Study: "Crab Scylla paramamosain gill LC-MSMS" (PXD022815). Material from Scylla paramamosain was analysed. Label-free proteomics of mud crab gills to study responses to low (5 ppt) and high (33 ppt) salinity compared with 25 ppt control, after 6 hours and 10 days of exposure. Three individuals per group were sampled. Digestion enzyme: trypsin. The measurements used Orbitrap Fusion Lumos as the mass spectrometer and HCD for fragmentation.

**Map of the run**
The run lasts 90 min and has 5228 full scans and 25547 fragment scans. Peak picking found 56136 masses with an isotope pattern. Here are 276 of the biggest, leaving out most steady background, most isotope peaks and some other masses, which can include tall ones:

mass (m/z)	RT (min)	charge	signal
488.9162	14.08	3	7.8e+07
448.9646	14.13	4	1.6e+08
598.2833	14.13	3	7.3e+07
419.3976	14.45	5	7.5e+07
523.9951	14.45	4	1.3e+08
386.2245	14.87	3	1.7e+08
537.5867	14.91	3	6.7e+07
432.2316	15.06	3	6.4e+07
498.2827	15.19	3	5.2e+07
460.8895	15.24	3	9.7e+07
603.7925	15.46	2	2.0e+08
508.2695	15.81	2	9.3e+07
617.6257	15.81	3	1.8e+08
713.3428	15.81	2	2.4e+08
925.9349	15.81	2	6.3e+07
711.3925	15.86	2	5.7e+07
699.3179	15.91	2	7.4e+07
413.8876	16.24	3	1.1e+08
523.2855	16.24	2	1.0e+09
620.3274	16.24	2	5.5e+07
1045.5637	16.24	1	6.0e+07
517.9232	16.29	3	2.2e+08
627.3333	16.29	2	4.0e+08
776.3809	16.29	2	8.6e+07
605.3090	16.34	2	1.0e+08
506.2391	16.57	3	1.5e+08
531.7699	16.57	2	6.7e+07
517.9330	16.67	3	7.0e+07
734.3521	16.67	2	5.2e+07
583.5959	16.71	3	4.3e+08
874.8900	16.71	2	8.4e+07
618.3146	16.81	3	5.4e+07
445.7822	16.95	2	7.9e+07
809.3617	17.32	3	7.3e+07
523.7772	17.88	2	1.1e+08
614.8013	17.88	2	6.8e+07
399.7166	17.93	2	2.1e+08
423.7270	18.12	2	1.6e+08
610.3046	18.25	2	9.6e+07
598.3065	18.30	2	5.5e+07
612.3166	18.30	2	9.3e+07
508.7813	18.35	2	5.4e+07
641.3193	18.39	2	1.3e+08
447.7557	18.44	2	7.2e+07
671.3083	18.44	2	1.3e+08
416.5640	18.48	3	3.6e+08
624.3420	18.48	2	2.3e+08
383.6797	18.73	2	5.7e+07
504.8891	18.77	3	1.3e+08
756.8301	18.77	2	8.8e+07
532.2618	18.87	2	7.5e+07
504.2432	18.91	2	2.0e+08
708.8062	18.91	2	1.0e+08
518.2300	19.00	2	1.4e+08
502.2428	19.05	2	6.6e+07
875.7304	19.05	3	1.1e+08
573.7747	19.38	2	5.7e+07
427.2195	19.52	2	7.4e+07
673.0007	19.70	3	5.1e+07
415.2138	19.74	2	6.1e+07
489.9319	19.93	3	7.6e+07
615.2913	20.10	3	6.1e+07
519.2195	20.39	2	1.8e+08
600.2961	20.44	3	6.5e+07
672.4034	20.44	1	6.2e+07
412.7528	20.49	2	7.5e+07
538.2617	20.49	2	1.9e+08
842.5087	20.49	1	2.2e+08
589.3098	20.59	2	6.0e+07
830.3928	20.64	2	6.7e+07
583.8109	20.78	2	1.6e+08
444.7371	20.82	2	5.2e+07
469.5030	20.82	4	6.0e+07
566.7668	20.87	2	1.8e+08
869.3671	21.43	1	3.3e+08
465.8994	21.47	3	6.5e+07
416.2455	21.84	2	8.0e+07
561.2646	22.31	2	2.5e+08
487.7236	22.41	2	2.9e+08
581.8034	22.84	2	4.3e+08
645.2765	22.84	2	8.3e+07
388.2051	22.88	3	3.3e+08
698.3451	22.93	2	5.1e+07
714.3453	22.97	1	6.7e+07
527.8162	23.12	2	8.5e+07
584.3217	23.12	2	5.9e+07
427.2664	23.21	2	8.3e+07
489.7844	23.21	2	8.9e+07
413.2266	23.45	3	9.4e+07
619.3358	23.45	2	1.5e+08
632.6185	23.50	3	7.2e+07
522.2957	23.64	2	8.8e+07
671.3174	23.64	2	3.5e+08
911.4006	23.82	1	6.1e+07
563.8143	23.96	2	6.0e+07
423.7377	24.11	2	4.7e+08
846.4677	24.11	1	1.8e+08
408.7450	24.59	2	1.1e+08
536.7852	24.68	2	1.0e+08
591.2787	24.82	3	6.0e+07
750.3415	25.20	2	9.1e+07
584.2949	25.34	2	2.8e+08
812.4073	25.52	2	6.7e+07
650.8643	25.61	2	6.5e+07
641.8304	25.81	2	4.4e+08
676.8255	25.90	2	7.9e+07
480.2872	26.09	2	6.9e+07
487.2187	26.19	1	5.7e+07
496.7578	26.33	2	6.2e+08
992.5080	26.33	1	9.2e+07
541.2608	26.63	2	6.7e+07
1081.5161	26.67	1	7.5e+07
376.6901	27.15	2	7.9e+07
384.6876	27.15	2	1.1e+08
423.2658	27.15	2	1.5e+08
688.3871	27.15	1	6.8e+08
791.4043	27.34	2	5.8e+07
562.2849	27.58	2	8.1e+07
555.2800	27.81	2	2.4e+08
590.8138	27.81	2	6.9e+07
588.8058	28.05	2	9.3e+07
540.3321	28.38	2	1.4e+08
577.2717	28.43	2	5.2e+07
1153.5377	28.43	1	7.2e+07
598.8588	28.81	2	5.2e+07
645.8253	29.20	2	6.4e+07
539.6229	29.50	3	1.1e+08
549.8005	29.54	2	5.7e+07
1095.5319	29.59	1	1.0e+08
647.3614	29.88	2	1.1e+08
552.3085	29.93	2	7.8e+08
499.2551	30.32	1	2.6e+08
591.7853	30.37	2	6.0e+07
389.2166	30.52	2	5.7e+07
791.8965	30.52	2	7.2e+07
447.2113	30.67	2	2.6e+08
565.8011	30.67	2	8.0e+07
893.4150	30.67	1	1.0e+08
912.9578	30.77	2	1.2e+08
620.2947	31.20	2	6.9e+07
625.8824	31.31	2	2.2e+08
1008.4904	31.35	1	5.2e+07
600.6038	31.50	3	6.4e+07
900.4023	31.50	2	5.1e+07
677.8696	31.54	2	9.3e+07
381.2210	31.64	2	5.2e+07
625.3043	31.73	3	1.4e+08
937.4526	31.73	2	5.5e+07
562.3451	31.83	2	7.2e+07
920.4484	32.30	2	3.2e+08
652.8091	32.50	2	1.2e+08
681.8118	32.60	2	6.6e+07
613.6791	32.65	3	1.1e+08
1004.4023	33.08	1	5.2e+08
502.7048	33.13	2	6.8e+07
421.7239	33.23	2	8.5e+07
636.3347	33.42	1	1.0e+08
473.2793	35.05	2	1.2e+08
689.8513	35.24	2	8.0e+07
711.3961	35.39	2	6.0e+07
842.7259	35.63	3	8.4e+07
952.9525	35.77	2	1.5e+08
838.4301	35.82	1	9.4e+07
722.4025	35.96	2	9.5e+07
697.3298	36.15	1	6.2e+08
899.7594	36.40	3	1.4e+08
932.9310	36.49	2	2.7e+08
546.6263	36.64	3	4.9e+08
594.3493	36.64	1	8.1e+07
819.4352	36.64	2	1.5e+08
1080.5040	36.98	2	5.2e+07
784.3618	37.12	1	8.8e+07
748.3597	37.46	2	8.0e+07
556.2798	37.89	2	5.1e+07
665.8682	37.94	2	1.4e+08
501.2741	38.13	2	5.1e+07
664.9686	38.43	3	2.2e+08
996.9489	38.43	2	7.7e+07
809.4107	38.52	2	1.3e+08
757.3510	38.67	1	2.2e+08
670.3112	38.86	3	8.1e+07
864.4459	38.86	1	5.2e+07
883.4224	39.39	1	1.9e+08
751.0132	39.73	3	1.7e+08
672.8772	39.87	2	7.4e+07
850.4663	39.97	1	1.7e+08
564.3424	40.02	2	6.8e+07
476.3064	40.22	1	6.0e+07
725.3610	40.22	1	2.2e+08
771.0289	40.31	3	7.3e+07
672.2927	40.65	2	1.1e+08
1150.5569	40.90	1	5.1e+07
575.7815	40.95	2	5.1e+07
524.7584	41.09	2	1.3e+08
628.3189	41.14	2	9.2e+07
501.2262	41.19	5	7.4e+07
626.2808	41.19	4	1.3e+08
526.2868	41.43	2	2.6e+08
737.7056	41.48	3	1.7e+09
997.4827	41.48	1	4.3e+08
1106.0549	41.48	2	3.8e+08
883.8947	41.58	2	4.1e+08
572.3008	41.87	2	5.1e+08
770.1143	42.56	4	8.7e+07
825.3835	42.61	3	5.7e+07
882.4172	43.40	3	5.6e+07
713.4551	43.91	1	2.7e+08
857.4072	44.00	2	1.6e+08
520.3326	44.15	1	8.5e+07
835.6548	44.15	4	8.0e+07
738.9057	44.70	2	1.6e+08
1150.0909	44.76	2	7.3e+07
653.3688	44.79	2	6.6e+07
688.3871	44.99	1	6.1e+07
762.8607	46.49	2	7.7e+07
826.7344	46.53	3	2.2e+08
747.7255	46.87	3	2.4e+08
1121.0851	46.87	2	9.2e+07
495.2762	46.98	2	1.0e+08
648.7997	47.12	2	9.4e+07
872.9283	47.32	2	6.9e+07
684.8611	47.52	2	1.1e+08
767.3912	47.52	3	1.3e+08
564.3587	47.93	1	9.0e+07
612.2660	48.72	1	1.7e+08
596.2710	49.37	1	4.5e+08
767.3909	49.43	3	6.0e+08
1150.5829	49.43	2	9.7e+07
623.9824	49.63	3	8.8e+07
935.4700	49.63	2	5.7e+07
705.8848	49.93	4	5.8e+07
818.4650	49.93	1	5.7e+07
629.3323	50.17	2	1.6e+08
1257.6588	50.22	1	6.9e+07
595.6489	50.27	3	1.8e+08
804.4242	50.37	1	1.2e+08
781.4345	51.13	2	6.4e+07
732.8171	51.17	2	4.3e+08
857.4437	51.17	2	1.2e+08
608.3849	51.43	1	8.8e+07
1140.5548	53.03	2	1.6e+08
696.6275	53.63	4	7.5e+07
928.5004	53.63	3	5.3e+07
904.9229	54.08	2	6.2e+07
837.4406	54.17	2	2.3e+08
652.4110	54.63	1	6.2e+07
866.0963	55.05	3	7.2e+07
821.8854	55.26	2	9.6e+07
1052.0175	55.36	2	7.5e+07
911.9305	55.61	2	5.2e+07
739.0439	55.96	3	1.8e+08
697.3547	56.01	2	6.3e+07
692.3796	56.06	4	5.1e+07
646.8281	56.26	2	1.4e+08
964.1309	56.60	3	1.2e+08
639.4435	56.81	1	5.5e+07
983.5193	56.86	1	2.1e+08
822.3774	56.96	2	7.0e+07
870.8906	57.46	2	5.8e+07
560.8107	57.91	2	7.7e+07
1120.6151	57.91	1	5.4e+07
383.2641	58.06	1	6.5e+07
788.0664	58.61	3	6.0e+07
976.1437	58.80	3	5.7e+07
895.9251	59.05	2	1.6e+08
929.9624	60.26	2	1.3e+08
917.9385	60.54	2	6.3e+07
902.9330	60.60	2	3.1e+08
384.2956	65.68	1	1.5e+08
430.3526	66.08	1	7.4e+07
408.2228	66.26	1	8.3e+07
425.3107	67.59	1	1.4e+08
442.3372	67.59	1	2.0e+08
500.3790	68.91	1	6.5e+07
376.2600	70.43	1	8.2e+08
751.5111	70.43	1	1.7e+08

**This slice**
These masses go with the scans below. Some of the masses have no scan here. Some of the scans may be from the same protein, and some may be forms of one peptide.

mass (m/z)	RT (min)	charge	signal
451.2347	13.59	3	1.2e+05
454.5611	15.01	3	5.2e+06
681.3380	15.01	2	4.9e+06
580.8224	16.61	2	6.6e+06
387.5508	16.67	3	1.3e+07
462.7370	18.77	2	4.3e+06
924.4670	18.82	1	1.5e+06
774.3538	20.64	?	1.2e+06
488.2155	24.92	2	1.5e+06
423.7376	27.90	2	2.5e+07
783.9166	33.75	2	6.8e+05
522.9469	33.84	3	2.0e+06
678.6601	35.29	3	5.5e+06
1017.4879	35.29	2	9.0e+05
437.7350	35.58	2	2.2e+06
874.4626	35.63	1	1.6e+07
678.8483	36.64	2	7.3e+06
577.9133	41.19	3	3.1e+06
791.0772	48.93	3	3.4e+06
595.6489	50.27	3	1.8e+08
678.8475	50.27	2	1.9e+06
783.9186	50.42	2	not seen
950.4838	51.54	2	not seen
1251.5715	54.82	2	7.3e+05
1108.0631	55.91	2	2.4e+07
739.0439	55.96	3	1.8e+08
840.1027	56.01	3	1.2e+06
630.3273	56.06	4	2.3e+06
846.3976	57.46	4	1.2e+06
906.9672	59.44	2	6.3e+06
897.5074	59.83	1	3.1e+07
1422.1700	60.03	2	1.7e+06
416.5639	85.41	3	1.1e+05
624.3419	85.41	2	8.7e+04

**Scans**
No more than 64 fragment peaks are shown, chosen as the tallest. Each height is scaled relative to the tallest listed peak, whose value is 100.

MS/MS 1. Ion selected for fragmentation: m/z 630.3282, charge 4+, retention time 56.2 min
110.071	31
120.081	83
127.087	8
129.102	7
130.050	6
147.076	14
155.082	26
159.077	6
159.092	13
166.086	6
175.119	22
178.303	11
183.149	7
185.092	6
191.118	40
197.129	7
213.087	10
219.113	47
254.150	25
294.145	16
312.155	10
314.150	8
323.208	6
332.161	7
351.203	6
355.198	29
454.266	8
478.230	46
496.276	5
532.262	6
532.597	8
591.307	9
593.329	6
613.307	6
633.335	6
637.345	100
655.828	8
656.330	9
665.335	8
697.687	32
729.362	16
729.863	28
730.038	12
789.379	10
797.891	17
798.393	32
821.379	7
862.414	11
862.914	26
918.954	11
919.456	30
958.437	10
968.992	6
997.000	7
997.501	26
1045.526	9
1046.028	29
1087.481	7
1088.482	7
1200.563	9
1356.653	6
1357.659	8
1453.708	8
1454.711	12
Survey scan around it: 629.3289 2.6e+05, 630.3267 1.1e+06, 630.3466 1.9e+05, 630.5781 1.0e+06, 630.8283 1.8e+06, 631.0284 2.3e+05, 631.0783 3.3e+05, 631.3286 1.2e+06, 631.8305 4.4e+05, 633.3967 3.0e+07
Potential peptides:
#1 FALPPGVLEHFETATRDPAFFR [0.99]
From: Hemocyanin subunit 1 (A0A0U1ZVT9)
Interpreted peaks: y1 175.119, y5 637.345, y10++ 591.307, y11++ 655.828, y12++ 729.362, y13++ 797.891, y13+++ 532.262, y14++ 862.414, y15++ 918.954, y17++ 997.000, y18++ 1045.526, b2 219.113, y13-NH3++ 789.379, a2 191.118, internal-PG-CO 127.087, internal-PG 155.082, internal-DP-CO 185.092, internal-DP 213.087, internal-PGV 254.150, internal-PPGV 351.203, internal-PGVLE 496.276, internal-PPGVLE 593.329, internal-PGVLEH 633.335, Imm-H 110.071, Imm-F 120.081, y13+++ isotope 532.597, y11++ isotope 656.330, y13++ isotope 798.393

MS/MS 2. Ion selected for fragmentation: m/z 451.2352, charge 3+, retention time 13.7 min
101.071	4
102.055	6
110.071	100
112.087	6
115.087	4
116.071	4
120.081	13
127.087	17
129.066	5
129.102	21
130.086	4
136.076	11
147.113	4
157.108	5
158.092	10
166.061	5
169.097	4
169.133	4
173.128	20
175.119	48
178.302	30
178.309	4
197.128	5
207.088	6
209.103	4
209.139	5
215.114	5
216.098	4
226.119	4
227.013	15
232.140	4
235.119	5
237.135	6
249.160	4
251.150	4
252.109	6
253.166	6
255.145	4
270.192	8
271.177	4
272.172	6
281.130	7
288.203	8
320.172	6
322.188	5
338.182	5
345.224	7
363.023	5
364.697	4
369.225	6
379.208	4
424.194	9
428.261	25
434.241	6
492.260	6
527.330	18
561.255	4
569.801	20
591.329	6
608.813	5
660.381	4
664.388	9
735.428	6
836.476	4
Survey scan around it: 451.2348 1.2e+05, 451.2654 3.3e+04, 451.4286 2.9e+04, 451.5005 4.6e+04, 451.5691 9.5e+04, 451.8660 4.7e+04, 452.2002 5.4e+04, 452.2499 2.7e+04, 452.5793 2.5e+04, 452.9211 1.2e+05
Potential peptides:
#1 SLHNTAHVM[Oxidation]LGR [0.99]
From: Hemocyanin subunit 1 (A0A0U1ZVT9)
Interpreted peaks: y1 175.119, y2 232.140, y3 345.224, y4 492.260, y5 591.329, y6++ 364.697, b3 338.182, y1-H2O 157.108, y1-NH3 158.092, y2-NH3 215.114, y4-CH4SO 428.261, y5-CH4SO 527.330, y6-CH4SO 664.388, y7-CH4SO 735.428, y8-CH4SO 836.476, b3-H2O 320.172, a2 173.128, internal-HNTA 424.194, Imm-H 110.071, Imm-R-NH3 112.087

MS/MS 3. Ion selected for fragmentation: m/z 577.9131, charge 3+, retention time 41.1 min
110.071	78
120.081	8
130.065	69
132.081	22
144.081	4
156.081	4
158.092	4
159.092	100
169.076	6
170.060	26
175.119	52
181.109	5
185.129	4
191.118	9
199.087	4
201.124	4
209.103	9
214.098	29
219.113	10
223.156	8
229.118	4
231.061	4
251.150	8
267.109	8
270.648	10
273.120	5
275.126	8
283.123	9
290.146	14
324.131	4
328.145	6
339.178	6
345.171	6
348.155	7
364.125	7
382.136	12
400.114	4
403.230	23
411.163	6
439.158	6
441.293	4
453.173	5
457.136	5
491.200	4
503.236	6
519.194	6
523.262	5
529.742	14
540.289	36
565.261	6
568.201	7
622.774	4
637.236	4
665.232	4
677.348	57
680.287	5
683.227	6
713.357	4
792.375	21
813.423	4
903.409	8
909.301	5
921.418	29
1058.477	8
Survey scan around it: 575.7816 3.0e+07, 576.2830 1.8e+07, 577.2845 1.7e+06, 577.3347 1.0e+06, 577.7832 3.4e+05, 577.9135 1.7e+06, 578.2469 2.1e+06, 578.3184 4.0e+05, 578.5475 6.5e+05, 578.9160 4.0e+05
Potential peptides:
#1 WWDDAHEDHHIDR [0.99]
From: Hemocyanin subunit 1 (A0A0U1ZVT9)
Interpreted peaks: y1 175.119, y2 290.146, y3 403.230, y4 540.289, y4++ 270.648, y5 677.348, y5++ 339.178, y6 792.375, y7 921.418, y8 1058.477, y8++ 529.742, y9++ 565.261, y10++ 622.774, y11++ 680.287, y1-NH3 158.092, y2-NH3 273.120, y4-NH3 523.262, y7-H2O 903.409, b8-H2O++ 519.194, a2 345.171, internal-AH-CO 181.109, internal-ID-CO 201.124, internal-AH 209.103, internal-HI-CO 223.156, internal-ID 229.118, internal-DD 231.061, internal-HI 251.150, internal-HE 267.109, internal-HH 275.126, internal-DAH 324.131, internal-HED-H2O 364.125, internal-HED 382.136, internal-DDAH 439.158, internal-DAHE 453.173, internal-DHHI 503.236, Imm-H 110.071, Imm-W 159.092

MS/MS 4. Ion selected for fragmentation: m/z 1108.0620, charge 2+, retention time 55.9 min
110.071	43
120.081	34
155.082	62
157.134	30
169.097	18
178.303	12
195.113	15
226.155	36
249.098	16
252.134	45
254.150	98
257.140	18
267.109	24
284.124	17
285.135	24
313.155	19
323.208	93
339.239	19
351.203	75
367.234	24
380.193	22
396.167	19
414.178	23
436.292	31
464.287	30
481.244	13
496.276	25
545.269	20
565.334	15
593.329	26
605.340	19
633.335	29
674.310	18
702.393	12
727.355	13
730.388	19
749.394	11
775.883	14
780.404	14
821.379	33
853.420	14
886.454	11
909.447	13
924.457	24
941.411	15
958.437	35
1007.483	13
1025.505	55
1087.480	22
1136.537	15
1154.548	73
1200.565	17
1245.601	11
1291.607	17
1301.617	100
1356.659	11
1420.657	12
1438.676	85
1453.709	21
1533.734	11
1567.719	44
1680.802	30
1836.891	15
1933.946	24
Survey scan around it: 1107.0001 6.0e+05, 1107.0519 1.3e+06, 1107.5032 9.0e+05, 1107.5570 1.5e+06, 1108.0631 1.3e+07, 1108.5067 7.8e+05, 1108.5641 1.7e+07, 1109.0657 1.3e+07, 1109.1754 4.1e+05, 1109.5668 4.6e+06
Potential peptides:
#1 FALPPGVLEHFETATRDPAF [0.85]
#2 anything else [0.15]
From: Hemocyanin subunit 1 (A0A0U1ZVT9)
Interpreted peaks: y9 1007.483, y10 1154.548, y11 1291.607, y12 1420.657, y13 1533.734, y10-H2O 1136.537, Imm-H 110.071, Imm-F 120.081

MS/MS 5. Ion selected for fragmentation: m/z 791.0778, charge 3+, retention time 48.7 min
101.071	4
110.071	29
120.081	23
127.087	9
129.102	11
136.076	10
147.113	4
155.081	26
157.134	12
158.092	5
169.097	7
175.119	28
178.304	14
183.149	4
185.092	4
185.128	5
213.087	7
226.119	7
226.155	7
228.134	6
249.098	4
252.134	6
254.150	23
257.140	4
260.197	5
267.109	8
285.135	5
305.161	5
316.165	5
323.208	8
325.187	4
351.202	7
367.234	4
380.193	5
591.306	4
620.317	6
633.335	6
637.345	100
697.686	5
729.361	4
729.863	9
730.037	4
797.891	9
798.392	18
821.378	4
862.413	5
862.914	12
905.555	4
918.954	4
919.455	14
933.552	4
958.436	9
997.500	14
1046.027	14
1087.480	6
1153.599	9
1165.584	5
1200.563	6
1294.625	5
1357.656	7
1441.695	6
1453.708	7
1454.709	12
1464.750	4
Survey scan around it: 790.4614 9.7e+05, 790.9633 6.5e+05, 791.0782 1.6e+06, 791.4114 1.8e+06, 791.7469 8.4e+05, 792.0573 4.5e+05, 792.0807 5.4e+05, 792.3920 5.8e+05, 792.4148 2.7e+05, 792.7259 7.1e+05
Relative to scan 1, the neutral mass is about 147.07 Da lighter. Recurring here: scan 1's y1, y5, y10++, y12++, y13++, y14++ and y15++.
Potential peptides:
#1 ALPPGVLEHFETATRDPAFFR [0.90]
From: Hemocyanin subunit 1 (A0A0U1ZVT9)
Interpreted peaks: y1 175.119, y5 637.345, y10++ 591.306, y12++ 729.361, y13++ 797.891, y14++ 862.413, y15++ 918.954, b2 185.128, y1-NH3 158.092, y2-NH3 305.161, y5-NH3 620.317, a2 157.134, internal-PPG 252.134, internal-PGV 254.150, internal-PAF 316.165, internal-PPGV 351.202, internal-PGVL 367.234, internal-LEH 380.193, internal-PGVLEH 633.335, Imm-H 110.071, Imm-F 120.081, y13++ isotope 798.392

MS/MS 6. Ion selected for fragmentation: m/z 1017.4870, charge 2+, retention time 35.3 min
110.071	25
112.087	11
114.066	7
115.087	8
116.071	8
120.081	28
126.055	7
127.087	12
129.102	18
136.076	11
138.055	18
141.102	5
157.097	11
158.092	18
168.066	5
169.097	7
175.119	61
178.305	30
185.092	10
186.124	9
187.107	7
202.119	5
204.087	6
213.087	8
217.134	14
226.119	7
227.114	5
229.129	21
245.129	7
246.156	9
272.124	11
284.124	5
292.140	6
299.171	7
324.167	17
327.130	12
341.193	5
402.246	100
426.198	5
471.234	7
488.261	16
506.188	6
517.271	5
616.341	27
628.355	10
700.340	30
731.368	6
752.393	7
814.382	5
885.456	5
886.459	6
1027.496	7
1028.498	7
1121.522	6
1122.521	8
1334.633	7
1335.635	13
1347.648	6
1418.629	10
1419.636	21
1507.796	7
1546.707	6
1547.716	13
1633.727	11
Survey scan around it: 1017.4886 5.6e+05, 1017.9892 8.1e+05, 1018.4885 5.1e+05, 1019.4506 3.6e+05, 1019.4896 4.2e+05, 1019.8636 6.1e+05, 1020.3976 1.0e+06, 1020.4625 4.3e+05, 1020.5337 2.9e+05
Potential peptides:
#1 FPSRPDNVNFEDVDGVAR [0.99]
From: Hemocyanin subunit 1 (A0A0U1ZVT9)
Interpreted peaks: y1 175.119, y2 246.156, y4 402.246, y5 517.271, y6 616.341, y7 731.368, y10 1121.522, y12 1334.633, y14 1546.707, b2 245.129, b4 488.261, b6 700.340, b7 814.382, b9 1027.496, b12 1418.629, y1-NH3 158.092, y2-NH3 229.129, b4-NH3 471.234, a2 217.134, internal-GV-CO 129.102, internal-GV 157.097, internal-PS 185.092, internal-PD 213.087, internal-VDG 272.124, internal-PDN 327.130, internal-PSR 341.193, internal-PDNV 426.198, internal-NFED 506.188, Imm-R-NH3 112.087, Imm-F 120.081, b9 isotope 1028.498, y10 isotope 1122.521

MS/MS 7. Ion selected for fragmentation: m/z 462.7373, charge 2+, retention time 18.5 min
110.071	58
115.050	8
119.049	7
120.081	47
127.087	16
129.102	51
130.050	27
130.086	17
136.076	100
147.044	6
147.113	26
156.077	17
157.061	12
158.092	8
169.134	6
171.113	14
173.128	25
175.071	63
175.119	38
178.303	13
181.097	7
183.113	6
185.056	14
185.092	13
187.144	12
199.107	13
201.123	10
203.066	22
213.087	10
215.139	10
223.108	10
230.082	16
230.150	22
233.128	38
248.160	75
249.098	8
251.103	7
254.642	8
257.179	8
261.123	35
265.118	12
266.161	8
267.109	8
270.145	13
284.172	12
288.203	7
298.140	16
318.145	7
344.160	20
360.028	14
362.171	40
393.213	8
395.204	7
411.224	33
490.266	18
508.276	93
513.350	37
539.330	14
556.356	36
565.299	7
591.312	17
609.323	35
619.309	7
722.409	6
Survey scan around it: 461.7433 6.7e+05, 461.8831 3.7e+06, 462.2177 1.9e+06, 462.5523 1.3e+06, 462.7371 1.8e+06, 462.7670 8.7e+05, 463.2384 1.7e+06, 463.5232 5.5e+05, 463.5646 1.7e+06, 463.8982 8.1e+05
Potential peptides:
#1 DSLTPYTK [0.99]
From: Hemocyanin subunit 1 (A0A0U1ZVT9)
Interpreted peaks: y1 147.113, y2 248.160, y3 411.224, y4 508.276, y4++ 254.642, y5 609.323, y6 722.409, b2 203.066, y1-H2O 129.102, y1-NH3 130.086, y2-H2O 230.150, y3-H2O 393.213, y4-H2O 490.266, y5-H2O 591.312, b2-H2O 185.056, b3-H2O 298.140, a2 175.071, internal-TP-CO 171.113, internal-SL-CO 173.128, internal-TP-H2O 181.097, internal-SL-H2O 183.113, internal-LT-CO 187.144, internal-TP 199.107, internal-SL 201.123, internal-LT 215.139, internal-PY-CO 233.128, internal-PY 261.123, internal-YT 265.118, internal-TPY-H2O 344.160, internal-TPY 362.171, Imm-Y 136.076

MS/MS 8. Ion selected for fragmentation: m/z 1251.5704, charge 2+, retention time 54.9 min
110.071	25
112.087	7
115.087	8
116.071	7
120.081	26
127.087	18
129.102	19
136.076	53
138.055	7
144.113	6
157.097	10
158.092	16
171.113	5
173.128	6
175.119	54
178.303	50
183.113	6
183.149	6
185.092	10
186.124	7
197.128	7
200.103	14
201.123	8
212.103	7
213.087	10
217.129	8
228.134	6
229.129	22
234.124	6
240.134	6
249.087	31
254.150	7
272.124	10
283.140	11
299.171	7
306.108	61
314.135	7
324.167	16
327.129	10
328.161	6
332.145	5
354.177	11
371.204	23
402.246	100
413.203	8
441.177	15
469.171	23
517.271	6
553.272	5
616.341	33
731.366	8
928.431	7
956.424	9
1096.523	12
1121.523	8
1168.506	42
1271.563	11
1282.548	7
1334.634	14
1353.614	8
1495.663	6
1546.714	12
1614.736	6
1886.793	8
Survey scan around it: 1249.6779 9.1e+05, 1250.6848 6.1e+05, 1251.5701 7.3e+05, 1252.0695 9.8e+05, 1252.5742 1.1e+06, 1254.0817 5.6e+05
Compared with scan 6, the neutral mass is about 468.17 Da heavier. Shared peaks include scan 6's y1, y4, y5, y6, y7, y10, y12 and y14. Shifted by that mass: scan 6's b4 to 956.424 (b8 here), b6 to 1168.506 (b10 here), b7 to 1282.548 (b11 here), b9 to 1495.663 (b13 here), b12 to 1886.793 (b16 here).
Potential peptides:
#1 [Formyl]-YGGYFPSRPDNVNFEDVDGVAR [0.90]
From: Hemocyanin subunit 1 (A0A0U1ZVT9)
Interpreted peaks: y1 175.119, y4 402.246, y5 517.271, y6 616.341, y7 731.366, y10 1121.523, y12 1334.634, y14 1546.714, b2 249.087, b3 306.108, b4 469.171, b8 956.424, b10 1168.506, b11 1282.548, b13 1495.663, b16 1886.793, y1-NH3 158.092, y2-NH3 229.129, a4 441.177, a8 928.431, internal-GV-CO 129.102, internal-GV 157.097, internal-VA 171.113, internal-PS 185.092, internal-PD 213.087, internal-GVA 228.134, internal-VDG 272.124, internal-PDN 327.129, internal-NVN 328.161, internal-PSRPD 553.272, Imm-R-NH3 112.087, Imm-F 120.081, Imm-Y 136.076

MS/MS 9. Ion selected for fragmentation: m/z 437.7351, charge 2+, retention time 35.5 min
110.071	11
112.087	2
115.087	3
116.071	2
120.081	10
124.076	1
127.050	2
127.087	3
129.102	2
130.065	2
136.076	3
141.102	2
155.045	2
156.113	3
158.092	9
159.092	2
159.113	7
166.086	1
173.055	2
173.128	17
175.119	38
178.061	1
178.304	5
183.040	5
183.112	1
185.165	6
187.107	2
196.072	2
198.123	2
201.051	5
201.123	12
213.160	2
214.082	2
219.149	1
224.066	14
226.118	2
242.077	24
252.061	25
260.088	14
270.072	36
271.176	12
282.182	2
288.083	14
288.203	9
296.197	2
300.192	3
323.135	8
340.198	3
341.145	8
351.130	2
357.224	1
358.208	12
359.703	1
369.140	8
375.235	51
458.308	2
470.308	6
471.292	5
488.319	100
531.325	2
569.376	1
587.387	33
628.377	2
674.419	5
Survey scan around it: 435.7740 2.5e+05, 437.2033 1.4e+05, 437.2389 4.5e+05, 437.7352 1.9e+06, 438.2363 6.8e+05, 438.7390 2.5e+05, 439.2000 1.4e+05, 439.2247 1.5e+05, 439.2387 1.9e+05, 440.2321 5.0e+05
Potential peptides:
#1 [Formyl]-DGSVISIR [0.90]
From: Hemocyanin subunit 1 (A0A0U1ZVT9)
Interpreted peaks: y1 175.119, y2 288.203, y3 375.235, y4 488.319, y5 587.387, y6 674.419, b2 201.051, b3 288.083, y1-NH3 158.092, y2-NH3 271.176, y3-H2O 357.224, y3-NH3 358.208, y4-H2O 470.308, y4-NH3 471.292, y5-H2O 569.376, b2-H2O 183.040, b3-H2O 270.072, b4-H2O 369.140, a2 173.055, a3 260.088, internal-SV-CO 159.113, internal-IS-CO 173.128, internal-IS-H2O 183.112, internal-VI-CO 185.165, internal-SV 187.107, internal-IS 201.123, internal-VI 213.160, internal-SVI-H2O 282.182, internal-SVI 300.192, Imm-R-NH3 112.087

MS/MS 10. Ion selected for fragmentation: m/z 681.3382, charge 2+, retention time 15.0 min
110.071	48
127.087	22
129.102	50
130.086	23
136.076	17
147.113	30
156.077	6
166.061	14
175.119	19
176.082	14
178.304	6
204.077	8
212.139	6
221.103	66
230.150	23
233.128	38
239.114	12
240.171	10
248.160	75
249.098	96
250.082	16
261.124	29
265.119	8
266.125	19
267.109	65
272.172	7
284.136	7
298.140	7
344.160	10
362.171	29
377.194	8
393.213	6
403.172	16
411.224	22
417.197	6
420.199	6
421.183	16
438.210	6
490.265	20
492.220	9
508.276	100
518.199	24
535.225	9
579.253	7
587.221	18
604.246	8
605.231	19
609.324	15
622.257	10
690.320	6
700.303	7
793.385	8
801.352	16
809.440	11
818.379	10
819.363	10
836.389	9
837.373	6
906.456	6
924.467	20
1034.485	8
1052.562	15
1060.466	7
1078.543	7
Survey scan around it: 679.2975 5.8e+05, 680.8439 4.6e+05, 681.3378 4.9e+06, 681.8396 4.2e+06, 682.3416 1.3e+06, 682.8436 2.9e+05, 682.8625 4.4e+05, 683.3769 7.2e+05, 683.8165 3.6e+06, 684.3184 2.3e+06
Relative to scan 7, this peptide measures about 437.20 Da heavier. Recurring here: that scan's y1, y2, y3, y4 and y5.
Potential peptides:
#1 EHK[Carbamyl]DSLTPYTK [0.90]
From: Hemocyanin subunit 1 (A0A0U1ZVT9)
Interpreted peaks: y1 147.113, y2 248.160, y3 411.224, y4 508.276, y5 609.324, y7 809.440, y8 924.467, b2 267.109, b3 438.210, y1-H2O 129.102, y1-NH3 130.086, y2-H2O 230.150, y3-H2O 393.213, y4-H2O 490.265, y8-H2O 906.456, y9-NH3 1078.543, b2-H2O 249.098, b3-H2O 420.199, b3-NH3 421.183, b4-H2O 535.225, b5-H2O 622.257, b7-H2O 836.389, b7-NH3 837.373, a2 239.114, internal-PY-CO 233.128, internal-PY 261.124, internal-YT 265.119, internal-TPY-H2O 344.160, internal-TPY 362.171, internal-DSLT 417.197, Imm-H 110.071, Imm-Y 136.076

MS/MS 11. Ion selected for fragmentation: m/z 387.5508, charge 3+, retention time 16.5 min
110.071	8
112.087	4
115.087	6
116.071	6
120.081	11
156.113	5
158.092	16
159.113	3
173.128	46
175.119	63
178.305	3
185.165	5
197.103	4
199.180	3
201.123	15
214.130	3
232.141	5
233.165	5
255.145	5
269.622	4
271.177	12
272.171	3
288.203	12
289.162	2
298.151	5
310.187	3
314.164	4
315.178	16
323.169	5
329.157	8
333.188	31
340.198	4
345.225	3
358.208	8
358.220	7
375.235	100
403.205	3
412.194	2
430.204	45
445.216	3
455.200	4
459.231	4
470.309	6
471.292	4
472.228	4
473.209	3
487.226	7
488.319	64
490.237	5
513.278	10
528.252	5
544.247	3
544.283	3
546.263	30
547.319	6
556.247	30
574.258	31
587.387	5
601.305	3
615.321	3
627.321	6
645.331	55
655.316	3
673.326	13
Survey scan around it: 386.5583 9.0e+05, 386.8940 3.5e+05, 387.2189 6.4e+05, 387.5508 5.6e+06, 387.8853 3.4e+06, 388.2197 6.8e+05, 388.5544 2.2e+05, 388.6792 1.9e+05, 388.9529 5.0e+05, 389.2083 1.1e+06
Relative to scan 9, the neutral mass is about 286.17 Da heavier. Recurring here: that scan's y1, y2, y3, y4 and y5. Shifted by that mass: scan 9's b2 to 487.226 (b5 here), b3 to 574.258 (b6 here).
Potential peptides:
#1 TGRDGSVISIR [0.99]
From: Hemocyanin subunit 1 (A0A0U1ZVT9)
Interpreted peaks: y1 175.119, y2 288.203, y3 375.235, y4 488.319, y5 587.387, b3 315.178, b3++ 158.092, b4 430.204, b5 487.226, b6 574.258, b7 673.326, y2-NH3 271.177, y3-NH3 358.208, y4-H2O 470.309, y4-NH3 471.292, b3-NH3 298.151, b4-H2O 412.194, b6-H2O 556.247, b7-H2O 655.316, a5 459.231, a6 546.263, a7 645.331, internal-IS-CO 173.128, internal-IS 201.123, internal-GR 214.130, internal-GRD 329.157, Imm-R-NH3 112.087

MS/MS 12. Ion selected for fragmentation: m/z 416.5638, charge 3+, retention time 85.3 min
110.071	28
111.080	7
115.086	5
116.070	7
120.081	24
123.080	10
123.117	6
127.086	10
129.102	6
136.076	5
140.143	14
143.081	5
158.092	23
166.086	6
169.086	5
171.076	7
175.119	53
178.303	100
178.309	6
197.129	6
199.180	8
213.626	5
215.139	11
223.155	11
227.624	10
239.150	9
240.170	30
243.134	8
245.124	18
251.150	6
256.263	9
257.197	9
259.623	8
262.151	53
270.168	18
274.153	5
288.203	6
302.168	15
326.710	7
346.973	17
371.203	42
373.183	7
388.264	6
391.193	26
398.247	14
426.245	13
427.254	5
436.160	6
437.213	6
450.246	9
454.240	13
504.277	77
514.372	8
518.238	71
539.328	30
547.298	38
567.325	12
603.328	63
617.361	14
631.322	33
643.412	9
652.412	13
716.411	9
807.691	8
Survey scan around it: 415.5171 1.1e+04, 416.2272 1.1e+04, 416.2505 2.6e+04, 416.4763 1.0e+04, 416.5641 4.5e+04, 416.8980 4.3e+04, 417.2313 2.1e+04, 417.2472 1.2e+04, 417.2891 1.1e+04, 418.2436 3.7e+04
Potential peptides:
#1 VRDM[Oxidation]LILESR [0.99]
From: Hemocyanin subunit 1 (A0A0U1ZVT9)
Interpreted peaks: y1 175.119, y2 262.151, y3 391.193, y4 504.277, y5 617.361, b3 371.203, b4 518.238, b4++ 259.623, b5 631.322, y1-NH3 158.092, y2-NH3 245.124, y3-H2O 373.183, b2-NH3 239.150, b2-NH3++ 120.081, b4-CH4SO 454.240, b5-CH4SO 567.325, a5 603.328, internal-LE-CO 215.139, internal-LE 243.134

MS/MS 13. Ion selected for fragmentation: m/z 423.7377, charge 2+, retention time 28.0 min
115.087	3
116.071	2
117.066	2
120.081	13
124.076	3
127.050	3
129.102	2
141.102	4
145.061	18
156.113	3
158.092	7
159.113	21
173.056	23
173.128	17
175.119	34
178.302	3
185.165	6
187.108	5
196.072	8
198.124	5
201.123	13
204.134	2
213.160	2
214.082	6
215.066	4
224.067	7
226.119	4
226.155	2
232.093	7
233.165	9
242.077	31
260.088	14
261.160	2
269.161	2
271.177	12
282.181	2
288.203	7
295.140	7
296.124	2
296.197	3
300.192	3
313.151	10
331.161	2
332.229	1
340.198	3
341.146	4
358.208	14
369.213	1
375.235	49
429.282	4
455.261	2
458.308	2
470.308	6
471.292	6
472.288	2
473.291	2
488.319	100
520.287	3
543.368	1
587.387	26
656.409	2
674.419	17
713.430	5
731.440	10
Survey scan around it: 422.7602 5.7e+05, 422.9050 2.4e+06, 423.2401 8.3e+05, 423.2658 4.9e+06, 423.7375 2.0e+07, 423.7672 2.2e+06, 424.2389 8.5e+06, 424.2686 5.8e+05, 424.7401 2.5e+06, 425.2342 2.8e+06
Compared with scan 9, the neutral mass is about 27.99 Da lighter. Recurring here: scan 9's y1, y2, y3, y4, y5 and y6. Moved by the same mass: scan 9's b2 to 173.056, b3 to 260.088.
Potential peptides:
#1 DGSVISIR [0.99]
From: Hemocyanin subunit 1 (A0A0U1ZVT9)
Interpreted peaks: y1 175.119, y2 288.203, y3 375.235, y4 488.319, y5 587.387, y6 674.419, y7 731.440, b2 173.056, b3 260.088, y1-NH3 158.092, y2-NH3 271.177, y3-NH3 358.208, y4-H2O 470.308, y4-NH3 471.292, y6-H2O 656.409, y7-H2O 713.430, b3-H2O 242.077, b4-H2O 341.146, a2 145.061, a3 232.093, internal-SV-CO 159.113, internal-IS-CO 173.128, internal-VI-CO 185.165, internal-SV 187.108, internal-IS 201.123, internal-VI 213.160, internal-SVI-H2O 282.181, internal-SVI 300.192

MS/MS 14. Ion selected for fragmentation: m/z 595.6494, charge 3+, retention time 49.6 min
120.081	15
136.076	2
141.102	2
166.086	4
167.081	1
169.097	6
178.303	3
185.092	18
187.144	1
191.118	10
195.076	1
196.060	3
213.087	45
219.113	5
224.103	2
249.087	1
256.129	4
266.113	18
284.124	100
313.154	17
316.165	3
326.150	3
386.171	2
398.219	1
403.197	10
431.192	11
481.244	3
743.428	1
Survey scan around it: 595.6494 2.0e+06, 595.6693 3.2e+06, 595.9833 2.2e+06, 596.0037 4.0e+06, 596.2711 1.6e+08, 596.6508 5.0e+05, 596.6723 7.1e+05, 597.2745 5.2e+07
Potential peptides:
#1 FALPPGVLEHFETATR [0.60]
#2 anything else [0.40]
From: Hemocyanin subunit 1 (A0A0U1ZVT9), if the peptide is right
Interpreted peaks: b2 219.113, a2 191.118, Imm-F 120.081

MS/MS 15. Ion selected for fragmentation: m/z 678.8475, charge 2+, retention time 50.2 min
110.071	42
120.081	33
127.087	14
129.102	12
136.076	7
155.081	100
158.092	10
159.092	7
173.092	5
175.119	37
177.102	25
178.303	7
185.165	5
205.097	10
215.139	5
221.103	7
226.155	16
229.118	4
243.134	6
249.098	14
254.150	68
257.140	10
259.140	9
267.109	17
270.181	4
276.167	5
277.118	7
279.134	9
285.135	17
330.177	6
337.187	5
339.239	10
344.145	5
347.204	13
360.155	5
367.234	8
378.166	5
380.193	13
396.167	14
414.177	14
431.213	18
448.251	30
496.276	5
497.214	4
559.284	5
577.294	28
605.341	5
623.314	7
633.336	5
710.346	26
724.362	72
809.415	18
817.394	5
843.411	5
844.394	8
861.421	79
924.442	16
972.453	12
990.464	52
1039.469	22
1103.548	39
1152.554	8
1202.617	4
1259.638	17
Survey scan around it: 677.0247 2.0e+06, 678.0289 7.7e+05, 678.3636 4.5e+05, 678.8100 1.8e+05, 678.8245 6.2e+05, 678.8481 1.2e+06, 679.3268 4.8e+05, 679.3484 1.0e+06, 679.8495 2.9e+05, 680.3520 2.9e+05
Potential peptides:
#1 PGVLEHFETATR [0.99]
From: Hemocyanin subunit 1 (A0A0U1ZVT9)
Interpreted peaks: y1 175.119, y2 276.167, y3 347.204, y4 448.251, y5 577.294, y6 724.362, y7 861.421, y7++ 431.213, y8 990.464, y9 1103.548, y10 1202.617, y11 1259.638, b2 155.081, b3 254.150, b4 367.234, b5 496.276, b6 633.336, y1-NH3 158.092, y2-NH3 259.140, y3-NH3 330.177, y5-H2O 559.284, y7-H2O 843.411, y7-NH3 844.394, y8-H2O 972.453, a2 127.087, a3 226.155, a4 339.239, a6 605.341, internal-TA 173.092, internal-LE-CO 215.139, internal-LE 243.134, internal-EH-H2O 249.098, internal-HF-CO 257.140, internal-EH 267.109, internal-GVL 270.181, internal-FE 277.118, internal-HF 285.135, internal-FET-H2O 360.155, internal-FET 378.166, internal-LEH 380.193, internal-EHF-H2O 396.167, internal-EHF 414.177, Imm-H 110.071, Imm-F 120.081

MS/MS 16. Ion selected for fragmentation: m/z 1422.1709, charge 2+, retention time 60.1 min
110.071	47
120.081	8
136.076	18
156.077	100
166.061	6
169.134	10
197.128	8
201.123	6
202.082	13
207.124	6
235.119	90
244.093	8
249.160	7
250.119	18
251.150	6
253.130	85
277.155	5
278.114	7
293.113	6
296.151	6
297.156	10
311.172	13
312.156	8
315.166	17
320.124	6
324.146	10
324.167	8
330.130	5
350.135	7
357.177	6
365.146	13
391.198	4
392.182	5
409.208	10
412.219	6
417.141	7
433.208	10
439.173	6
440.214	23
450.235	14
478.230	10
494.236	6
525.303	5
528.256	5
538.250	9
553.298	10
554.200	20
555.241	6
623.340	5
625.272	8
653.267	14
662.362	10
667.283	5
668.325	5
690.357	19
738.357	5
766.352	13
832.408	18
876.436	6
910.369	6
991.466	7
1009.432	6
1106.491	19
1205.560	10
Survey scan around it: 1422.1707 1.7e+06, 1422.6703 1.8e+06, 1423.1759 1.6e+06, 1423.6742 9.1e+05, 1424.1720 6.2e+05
Potential peptides:
#1 LSNYLDPVNELHWDDVIYEGFAPH [0.55]
#2 anything else [0.45]
From: Hemocyanin subunit 1 (A0A0U1ZVT9), if the peptide is right
Interpreted peaks: y1 156.077, y2 253.130, y3 324.167, y5 528.256, b2 201.123, b3 315.166, b4 478.230, y2-H2O 235.119, b3-H2O 297.156, a4 450.235, internal-PVN 311.172, internal-DPV 312.156, internal-DDV 330.130, internal-YEG 350.135, internal-NEL 357.177, internal-SNY 365.146, internal-NYL 391.198, internal-YLD 392.182, internal-WDD 417.141, internal-HWD 439.173, internal-PVNE 440.214, internal-NELH 494.236, internal-PVNEL 553.298, internal-HWDD 554.200, internal-PVNELH 690.357, Imm-H 110.071, Imm-F 120.081, Imm-Y 136.076

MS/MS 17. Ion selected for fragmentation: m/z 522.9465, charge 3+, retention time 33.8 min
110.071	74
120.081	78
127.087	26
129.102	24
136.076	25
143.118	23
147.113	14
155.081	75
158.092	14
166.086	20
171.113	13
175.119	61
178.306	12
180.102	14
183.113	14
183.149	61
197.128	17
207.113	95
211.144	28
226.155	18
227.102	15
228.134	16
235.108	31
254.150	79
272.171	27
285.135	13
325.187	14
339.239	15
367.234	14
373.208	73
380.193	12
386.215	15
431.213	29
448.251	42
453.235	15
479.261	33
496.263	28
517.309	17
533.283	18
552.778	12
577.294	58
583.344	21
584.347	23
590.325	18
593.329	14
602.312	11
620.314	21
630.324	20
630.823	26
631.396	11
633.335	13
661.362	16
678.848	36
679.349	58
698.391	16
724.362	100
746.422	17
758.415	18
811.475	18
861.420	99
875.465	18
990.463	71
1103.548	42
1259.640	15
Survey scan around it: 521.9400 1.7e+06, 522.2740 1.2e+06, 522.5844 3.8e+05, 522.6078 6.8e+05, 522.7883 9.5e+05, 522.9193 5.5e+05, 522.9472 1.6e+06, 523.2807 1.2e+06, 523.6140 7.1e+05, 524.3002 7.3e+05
Relative to scan 15, the neutral mass is about 210.14 Da heavier. The peaks in common include scan 15's y4, y5, y6, y7, y7++, y8, y9 and y11.
Potential peptides:
#1 LPPGVLEHFETATR [0.99]
From: Hemocyanin subunit 1 (A0A0U1ZVT9)
Interpreted peaks: y1 175.119, y4 448.251, y5 577.294, y6 724.362, y7 861.420, y7++ 431.213, y8 990.463, y9 1103.548, y11 1259.640, y11++ 630.324, y12++ 678.848, b2 211.144, y1-NH3 158.092, a2 183.149, internal-PG-CO 127.087, internal-PG 155.081, internal-PGV 254.150, internal-HF 285.135, internal-PGVL 367.234, internal-LEH 380.193, internal-VLEH 479.261, internal-PPGVLE 593.329, internal-PGVLEH 633.335, Imm-H 110.071, Imm-F 120.081, y11++ isotope 630.823, y12++ isotope 679.349

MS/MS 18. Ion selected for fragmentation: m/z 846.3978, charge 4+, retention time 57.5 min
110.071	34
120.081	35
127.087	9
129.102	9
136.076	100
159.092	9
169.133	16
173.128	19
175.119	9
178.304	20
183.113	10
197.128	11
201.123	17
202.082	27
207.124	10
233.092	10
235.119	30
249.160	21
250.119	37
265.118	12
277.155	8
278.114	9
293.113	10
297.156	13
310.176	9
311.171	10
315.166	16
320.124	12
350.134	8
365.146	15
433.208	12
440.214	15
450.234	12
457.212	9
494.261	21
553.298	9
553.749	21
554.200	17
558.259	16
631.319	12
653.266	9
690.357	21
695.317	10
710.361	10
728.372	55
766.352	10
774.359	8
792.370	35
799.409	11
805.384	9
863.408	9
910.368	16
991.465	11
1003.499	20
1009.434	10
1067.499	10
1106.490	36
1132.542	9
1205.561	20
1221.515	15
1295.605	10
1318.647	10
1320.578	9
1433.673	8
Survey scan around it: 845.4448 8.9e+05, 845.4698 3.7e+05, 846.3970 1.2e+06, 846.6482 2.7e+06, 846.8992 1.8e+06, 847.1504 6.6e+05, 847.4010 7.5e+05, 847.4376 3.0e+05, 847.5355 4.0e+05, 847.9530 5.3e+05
Potential peptides:
#1 LSNYLDPVNELHWDDVIYEGFAPHTM[Oxidation]YK [0.90]
From: Hemocyanin subunit 1 (A0A0U1ZVT9)
Interpreted peaks: y2 310.176, y3 457.212, y4 558.259, y5 695.317, y6 792.370, y7 863.408, y9 1067.499, b2 201.123, b3 315.166, y1-H2O 129.102, y4-CH4SO 494.261, y5-CH4SO 631.319, y6-CH4SO 728.372, y6-H2O 774.359, y7-CH4SO 799.409, y9-CH4SO 1003.499, y10-CH4SO 1132.542, y11-CH4SO 1295.605, b2-H2O 183.113, b3-H2O 297.156, a2 173.128, internal-PVN 311.171, internal-YEG 350.134, internal-SNY 365.146, internal-PVNE 440.214, internal-PVNEL 553.298, internal-HWDD 554.200, internal-PVNELH 690.357, Imm-H 110.071, Imm-F 120.081, Imm-Y 136.076, Imm-W 159.092

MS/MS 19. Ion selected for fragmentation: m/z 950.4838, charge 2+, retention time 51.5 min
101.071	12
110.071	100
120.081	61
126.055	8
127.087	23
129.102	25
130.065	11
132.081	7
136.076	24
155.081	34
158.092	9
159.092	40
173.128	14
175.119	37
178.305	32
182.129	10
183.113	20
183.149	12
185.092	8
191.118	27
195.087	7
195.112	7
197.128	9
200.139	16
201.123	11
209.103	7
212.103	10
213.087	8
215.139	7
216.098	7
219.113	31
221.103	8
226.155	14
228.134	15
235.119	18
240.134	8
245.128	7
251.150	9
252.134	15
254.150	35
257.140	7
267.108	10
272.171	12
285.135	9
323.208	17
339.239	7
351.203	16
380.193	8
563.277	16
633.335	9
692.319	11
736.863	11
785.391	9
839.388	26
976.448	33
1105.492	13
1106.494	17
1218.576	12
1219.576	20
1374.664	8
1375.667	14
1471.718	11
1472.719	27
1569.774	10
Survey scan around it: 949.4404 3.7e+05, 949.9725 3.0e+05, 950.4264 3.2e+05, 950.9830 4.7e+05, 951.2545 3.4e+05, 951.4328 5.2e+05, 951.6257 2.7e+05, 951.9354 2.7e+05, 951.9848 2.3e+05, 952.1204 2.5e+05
Compared with scan 4, this peptide measures about 315.16 Da lighter. Moved by the same mass: that scan's y9 to 692.319 (y6 here), y10 to 839.388 (y7 here), y11 to 976.448 (y8 here), y12 to 1105.492 (y9 here), y13 to 1218.576 (y10 here).
Potential peptides:
#1 FALPPGVLEHFETATRD [0.99]
From: Hemocyanin subunit 1 (A0A0U1ZVT9)
Interpreted peaks: y5 563.277, y6 692.319, y7 839.388, y8 976.448, y9 1105.492, y10 1218.576, y12 1374.664, y13 1471.718, b2 219.113, a2 191.118, internal-PPG 252.134, internal-PGV 254.150, internal-PPGV 351.203, internal-LEH 380.193, internal-PGVLEH 633.335, Imm-H 110.071, Imm-F 120.081, y9 isotope 1106.494

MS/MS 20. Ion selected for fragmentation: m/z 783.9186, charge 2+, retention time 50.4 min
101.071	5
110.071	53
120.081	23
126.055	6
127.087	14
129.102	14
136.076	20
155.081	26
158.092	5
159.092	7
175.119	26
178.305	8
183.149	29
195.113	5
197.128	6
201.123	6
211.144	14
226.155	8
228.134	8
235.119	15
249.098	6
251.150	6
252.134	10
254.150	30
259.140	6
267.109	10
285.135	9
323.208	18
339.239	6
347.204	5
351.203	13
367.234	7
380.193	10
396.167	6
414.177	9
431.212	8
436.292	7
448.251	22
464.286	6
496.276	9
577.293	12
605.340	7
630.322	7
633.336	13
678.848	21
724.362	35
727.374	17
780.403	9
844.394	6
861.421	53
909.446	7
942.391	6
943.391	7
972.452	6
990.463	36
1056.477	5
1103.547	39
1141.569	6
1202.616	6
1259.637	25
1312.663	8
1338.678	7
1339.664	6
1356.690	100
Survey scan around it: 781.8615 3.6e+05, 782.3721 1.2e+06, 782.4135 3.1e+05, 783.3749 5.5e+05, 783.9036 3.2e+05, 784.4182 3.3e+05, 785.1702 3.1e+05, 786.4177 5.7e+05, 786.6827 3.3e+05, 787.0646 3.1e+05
The same neutral mass as scan 17, at another charge, but 17 min later. Recurring here: that scan's y6, y7, y7++, y8, y9, y11, y11++ and y12++.
Potential peptides:
#1 LPPGVLEHFETATR [0.99]
From: Hemocyanin subunit 1 (A0A0U1ZVT9)
Interpreted peaks: y1 175.119, y3 347.204, y4 448.251, y5 577.293, y6 724.362, y7 861.421, y7++ 431.212, y8 990.463, y9 1103.547, y10 1202.616, y11 1259.637, y11++ 630.322, y12 1356.690, y12++ 678.848, y13++ 727.374, b2 211.144, b5 464.286, y1-NH3 158.092, y2-NH3 259.140, y7-NH3 844.394, y8-H2O 972.452, y12-H2O 1338.678, y12-NH3 1339.664, a2 183.149, a5 436.292, internal-PG-CO 127.087, internal-PG 155.081, internal-PP 195.113, internal-EH-H2O 249.098, internal-PPG 252.134, internal-PGV 254.150, internal-EH 267.109, internal-HF 285.135, internal-PPGV 351.203, internal-PGVL 367.234, internal-LEH 380.193, internal-EHF-H2O 396.167, internal-EHF 414.177, internal-PGVLE 496.276, internal-PGVLEH 633.336, Imm-H 110.071, Imm-F 120.081

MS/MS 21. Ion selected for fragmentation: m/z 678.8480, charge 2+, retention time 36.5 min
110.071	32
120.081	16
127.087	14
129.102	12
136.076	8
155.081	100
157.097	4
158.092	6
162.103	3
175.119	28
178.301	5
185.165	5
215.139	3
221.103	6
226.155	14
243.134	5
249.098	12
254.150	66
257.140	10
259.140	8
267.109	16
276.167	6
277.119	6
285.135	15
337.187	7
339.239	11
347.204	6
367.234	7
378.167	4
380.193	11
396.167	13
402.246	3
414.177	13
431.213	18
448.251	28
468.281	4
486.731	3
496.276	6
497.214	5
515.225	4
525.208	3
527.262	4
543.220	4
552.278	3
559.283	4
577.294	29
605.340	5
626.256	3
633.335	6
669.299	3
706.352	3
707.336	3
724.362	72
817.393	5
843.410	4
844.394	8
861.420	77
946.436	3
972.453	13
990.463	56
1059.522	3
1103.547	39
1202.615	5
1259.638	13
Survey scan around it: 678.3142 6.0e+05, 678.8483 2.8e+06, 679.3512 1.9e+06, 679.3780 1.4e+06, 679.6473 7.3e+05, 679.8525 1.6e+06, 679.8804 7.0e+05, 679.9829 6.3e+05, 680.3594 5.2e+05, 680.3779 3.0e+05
The same precursor as scan 15, but 14 min earlier. Shared peaks include that scan's y5, y6, y7, y7++, y8, y9, y10 and y11.
Potential peptides:
#1 PGVLEHFETATR [0.99]
From: Hemocyanin subunit 1 (A0A0U1ZVT9)
Interpreted peaks: y1 175.119, y2 276.167, y3 347.204, y4 448.251, y5 577.294, y6 724.362, y7 861.420, y7++ 431.213, y8 990.463, y9 1103.547, y9++ 552.278, y10 1202.615, y11 1259.638, b2 155.081, b3 254.150, b4 367.234, b5 496.276, b6 633.335, y1-NH3 158.092, y2-NH3 259.140, y5-H2O 559.283, y6-H2O 706.352, y6-NH3 707.336, y7-H2O 843.410, y7-NH3 844.394, y8-H2O 972.453, y8-H2O++ 486.731, a2 127.087, a3 226.155, a4 339.239, a5 468.281, a6 605.340, internal-GV-CO 129.102, internal-GV 157.097, internal-LE-CO 215.139, internal-LE 243.134, internal-EH-H2O 249.098, internal-HF-CO 257.140, internal-EH 267.109, internal-FE 277.119, internal-HF 285.135, internal-FET 378.167, internal-LEH 380.193, internal-EHF-H2O 396.167, internal-EHF 414.177, internal-HFET 515.225, internal-LEHF 527.262, internal-EHFE 543.220, Imm-H 110.071, Imm-F 120.081

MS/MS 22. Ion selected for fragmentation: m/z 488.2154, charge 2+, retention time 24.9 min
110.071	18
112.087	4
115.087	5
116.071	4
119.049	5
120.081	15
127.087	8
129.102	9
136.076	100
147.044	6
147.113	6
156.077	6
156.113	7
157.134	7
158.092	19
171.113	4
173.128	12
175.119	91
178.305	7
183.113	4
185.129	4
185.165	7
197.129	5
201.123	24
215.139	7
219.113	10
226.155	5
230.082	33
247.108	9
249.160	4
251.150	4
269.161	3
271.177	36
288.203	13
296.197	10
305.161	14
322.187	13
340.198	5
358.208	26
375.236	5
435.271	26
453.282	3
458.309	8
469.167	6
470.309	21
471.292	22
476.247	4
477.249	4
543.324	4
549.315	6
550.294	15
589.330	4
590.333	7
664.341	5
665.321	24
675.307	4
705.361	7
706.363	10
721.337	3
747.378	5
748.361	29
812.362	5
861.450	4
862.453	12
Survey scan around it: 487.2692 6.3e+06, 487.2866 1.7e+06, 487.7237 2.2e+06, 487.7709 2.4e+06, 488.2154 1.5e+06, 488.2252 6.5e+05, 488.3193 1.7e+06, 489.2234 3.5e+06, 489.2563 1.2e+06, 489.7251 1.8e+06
Potential peptides:
#1 YM[Oxidation]DN[Deamidated]IFR [0.98]
From: Hemocyanin subunit 1 (A0A0U1ZVT9)
Interpreted peaks: y1 175.119, y2 322.187, y3 435.271, y4 550.294, y5 665.321, y6 812.362, y1-NH3 158.092, y2-NH3 305.161, y6-CH4SO 748.361, b2-CH4SO 247.108, Imm-R-NH3 112.087, Imm-F 120.081, Imm-Y 136.076

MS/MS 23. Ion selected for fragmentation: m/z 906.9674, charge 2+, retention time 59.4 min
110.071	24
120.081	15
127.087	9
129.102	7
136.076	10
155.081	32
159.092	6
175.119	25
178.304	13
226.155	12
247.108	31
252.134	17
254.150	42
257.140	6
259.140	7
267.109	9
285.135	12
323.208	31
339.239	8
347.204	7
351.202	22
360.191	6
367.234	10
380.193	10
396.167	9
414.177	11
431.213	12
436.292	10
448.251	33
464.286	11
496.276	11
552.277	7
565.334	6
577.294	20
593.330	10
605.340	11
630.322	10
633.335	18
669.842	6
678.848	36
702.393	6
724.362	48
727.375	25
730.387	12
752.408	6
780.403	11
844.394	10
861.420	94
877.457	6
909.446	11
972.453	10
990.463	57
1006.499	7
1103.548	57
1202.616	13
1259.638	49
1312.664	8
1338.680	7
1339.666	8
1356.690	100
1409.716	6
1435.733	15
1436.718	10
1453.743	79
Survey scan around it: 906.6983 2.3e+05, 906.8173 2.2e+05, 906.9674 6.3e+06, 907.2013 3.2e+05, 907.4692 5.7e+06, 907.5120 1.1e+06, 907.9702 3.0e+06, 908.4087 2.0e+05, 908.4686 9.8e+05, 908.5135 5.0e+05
Relative to scan 20, this peptide measures about 246.10 Da heavier. The peaks in common include that scan's y8, y9, y10, y11, y11++, y12, y12++ and y13++.
Potential peptides:
#1 [Formyl]-FALPPGVLEHFETATR [0.85]
#2 anything else [0.15]
From: Hemocyanin subunit 1 (A0A0U1ZVT9)
Interpreted peaks: y1 175.119, y3 347.204, y4 448.251, y5 577.294, y6 724.362, y7 861.420, y8 990.463, y9 1103.548, y9++ 552.277, y10 1202.616, y11 1259.638, y11++ 630.322, y12 1356.690, y12++ 678.848, y13 1453.743, y13++ 727.375, b2 247.108, b3 360.191, y2-NH3 259.140, y7-NH3 844.394, y8-H2O 972.453, y12-H2O 1338.680, y12-NH3 1339.666, y12-H2O++ 669.842, y13-H2O 1435.733, y13-NH3 1436.718, internal-PG-CO 127.087, internal-PG 155.081, internal-PPG 252.134, internal-PGV 254.150, internal-HF-CO 257.140, internal-EH 267.109, internal-HF 285.135, internal-PPGV 351.202, internal-PGVL 367.234, internal-LEH 380.193, internal-EHF-H2O 396.167, internal-EHF 414.177, internal-PPGVL 464.286, internal-PGVLE 496.276, internal-PPGVLE 593.330, internal-PGVLEH 633.335, Imm-H 110.071, Imm-F 120.081

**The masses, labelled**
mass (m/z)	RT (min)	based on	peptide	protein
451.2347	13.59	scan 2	SLHNTAHVM[Oxidation]LGR	Hemocyanin subunit 1 (A0A0U1ZVT9)
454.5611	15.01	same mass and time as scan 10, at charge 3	EHK[Carbamyl]DSLTPYTK	Hemocyanin subunit 1 (A0A0U1ZVT9)
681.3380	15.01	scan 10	EHK[Carbamyl]DSLTPYTK	Hemocyanin subunit 1 (A0A0U1ZVT9)
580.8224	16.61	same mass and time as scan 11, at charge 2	TGRDGSVISIR	Hemocyanin subunit 1 (A0A0U1ZVT9)
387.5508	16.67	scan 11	TGRDGSVISIR	Hemocyanin subunit 1 (A0A0U1ZVT9)
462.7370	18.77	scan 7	DSLTPYTK	Hemocyanin subunit 1 (A0A0U1ZVT9)
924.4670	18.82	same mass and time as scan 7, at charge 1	DSLTPYTK	Hemocyanin subunit 1 (A0A0U1ZVT9)
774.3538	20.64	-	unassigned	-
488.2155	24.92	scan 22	YM[Oxidation]DN[Deamidated]IFR	Hemocyanin subunit 1 (A0A0U1ZVT9)
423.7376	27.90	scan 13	DGSVISIR	Hemocyanin subunit 1 (A0A0U1ZVT9)
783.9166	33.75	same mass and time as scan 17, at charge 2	LPPGVLEHFETATR	Hemocyanin subunit 1 (A0A0U1ZVT9)
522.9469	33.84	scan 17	LPPGVLEHFETATR	Hemocyanin subunit 1 (A0A0U1ZVT9)
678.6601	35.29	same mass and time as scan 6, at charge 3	FPSRPDNVNFEDVDGVAR	Hemocyanin subunit 1 (A0A0U1ZVT9)
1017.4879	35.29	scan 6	FPSRPDNVNFEDVDGVAR	Hemocyanin subunit 1 (A0A0U1ZVT9)
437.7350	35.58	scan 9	[Formyl]-DGSVISIR	Hemocyanin subunit 1 (A0A0U1ZVT9)
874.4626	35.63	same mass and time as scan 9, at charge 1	[Formyl]-DGSVISIR	Hemocyanin subunit 1 (A0A0U1ZVT9)
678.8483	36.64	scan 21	PGVLEHFETATR	Hemocyanin subunit 1 (A0A0U1ZVT9)
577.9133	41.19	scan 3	WWDDAHEDHHIDR	Hemocyanin subunit 1 (A0A0U1ZVT9)
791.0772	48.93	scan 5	ALPPGVLEHFETATRDPAFFR	Hemocyanin subunit 1 (A0A0U1ZVT9)
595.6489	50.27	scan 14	FALPPGVLEHFETATR (uncertain)	Hemocyanin subunit 1 (A0A0U1ZVT9), if the peptide is right
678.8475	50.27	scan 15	PGVLEHFETATR	Hemocyanin subunit 1 (A0A0U1ZVT9)
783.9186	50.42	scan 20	LPPGVLEHFETATR	Hemocyanin subunit 1 (A0A0U1ZVT9)
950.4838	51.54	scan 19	FALPPGVLEHFETATRD	Hemocyanin subunit 1 (A0A0U1ZVT9)
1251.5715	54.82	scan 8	[Formyl]-YGGYFPSRPDNVNFEDVDGVAR	Hemocyanin subunit 1 (A0A0U1ZVT9)
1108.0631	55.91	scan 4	FALPPGVLEHFETATRDPAF	Hemocyanin subunit 1 (A0A0U1ZVT9)
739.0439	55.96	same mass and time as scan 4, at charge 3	FALPPGVLEHFETATRDPAF	Hemocyanin subunit 1 (A0A0U1ZVT9)
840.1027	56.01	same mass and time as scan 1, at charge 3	FALPPGVLEHFETATRDPAFFR	Hemocyanin subunit 1 (A0A0U1ZVT9)
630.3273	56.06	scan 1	FALPPGVLEHFETATRDPAFFR	Hemocyanin subunit 1 (A0A0U1ZVT9)
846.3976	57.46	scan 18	LSNYLDPVNELHWDDVIYEGFAPHTM[Oxidation]YK	Hemocyanin subunit 1 (A0A0U1ZVT9)
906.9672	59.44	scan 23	[Formyl]-FALPPGVLEHFETATR	Hemocyanin subunit 1 (A0A0U1ZVT9)
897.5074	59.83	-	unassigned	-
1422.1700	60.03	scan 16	LSNYLDPVNELHWDDVIYEGFAPH (uncertain)	Hemocyanin subunit 1 (A0A0U1ZVT9), if the peptide is right
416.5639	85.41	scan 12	VRDM[Oxidation]LILESR	Hemocyanin subunit 1 (A0A0U1ZVT9)
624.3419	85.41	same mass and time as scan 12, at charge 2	VRDM[Oxidation]LILESR	Hemocyanin subunit 1 (A0A0U1ZVT9)

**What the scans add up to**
- Scans 1, 2, 3, 4, 5, 6, 7, 8, 9, 10, 11, 12, 13, 15, 17, 18, 19, 20, 21, 22 and 23: 18 peptides of Hemocyanin subunit 1 (A0A0U1ZVT9). These scans cover residues 226-238, 259-318, 329-339, 365-376, 384-405 and 409-426 of its 676 residues. Scans 14 and 16 may belong here too.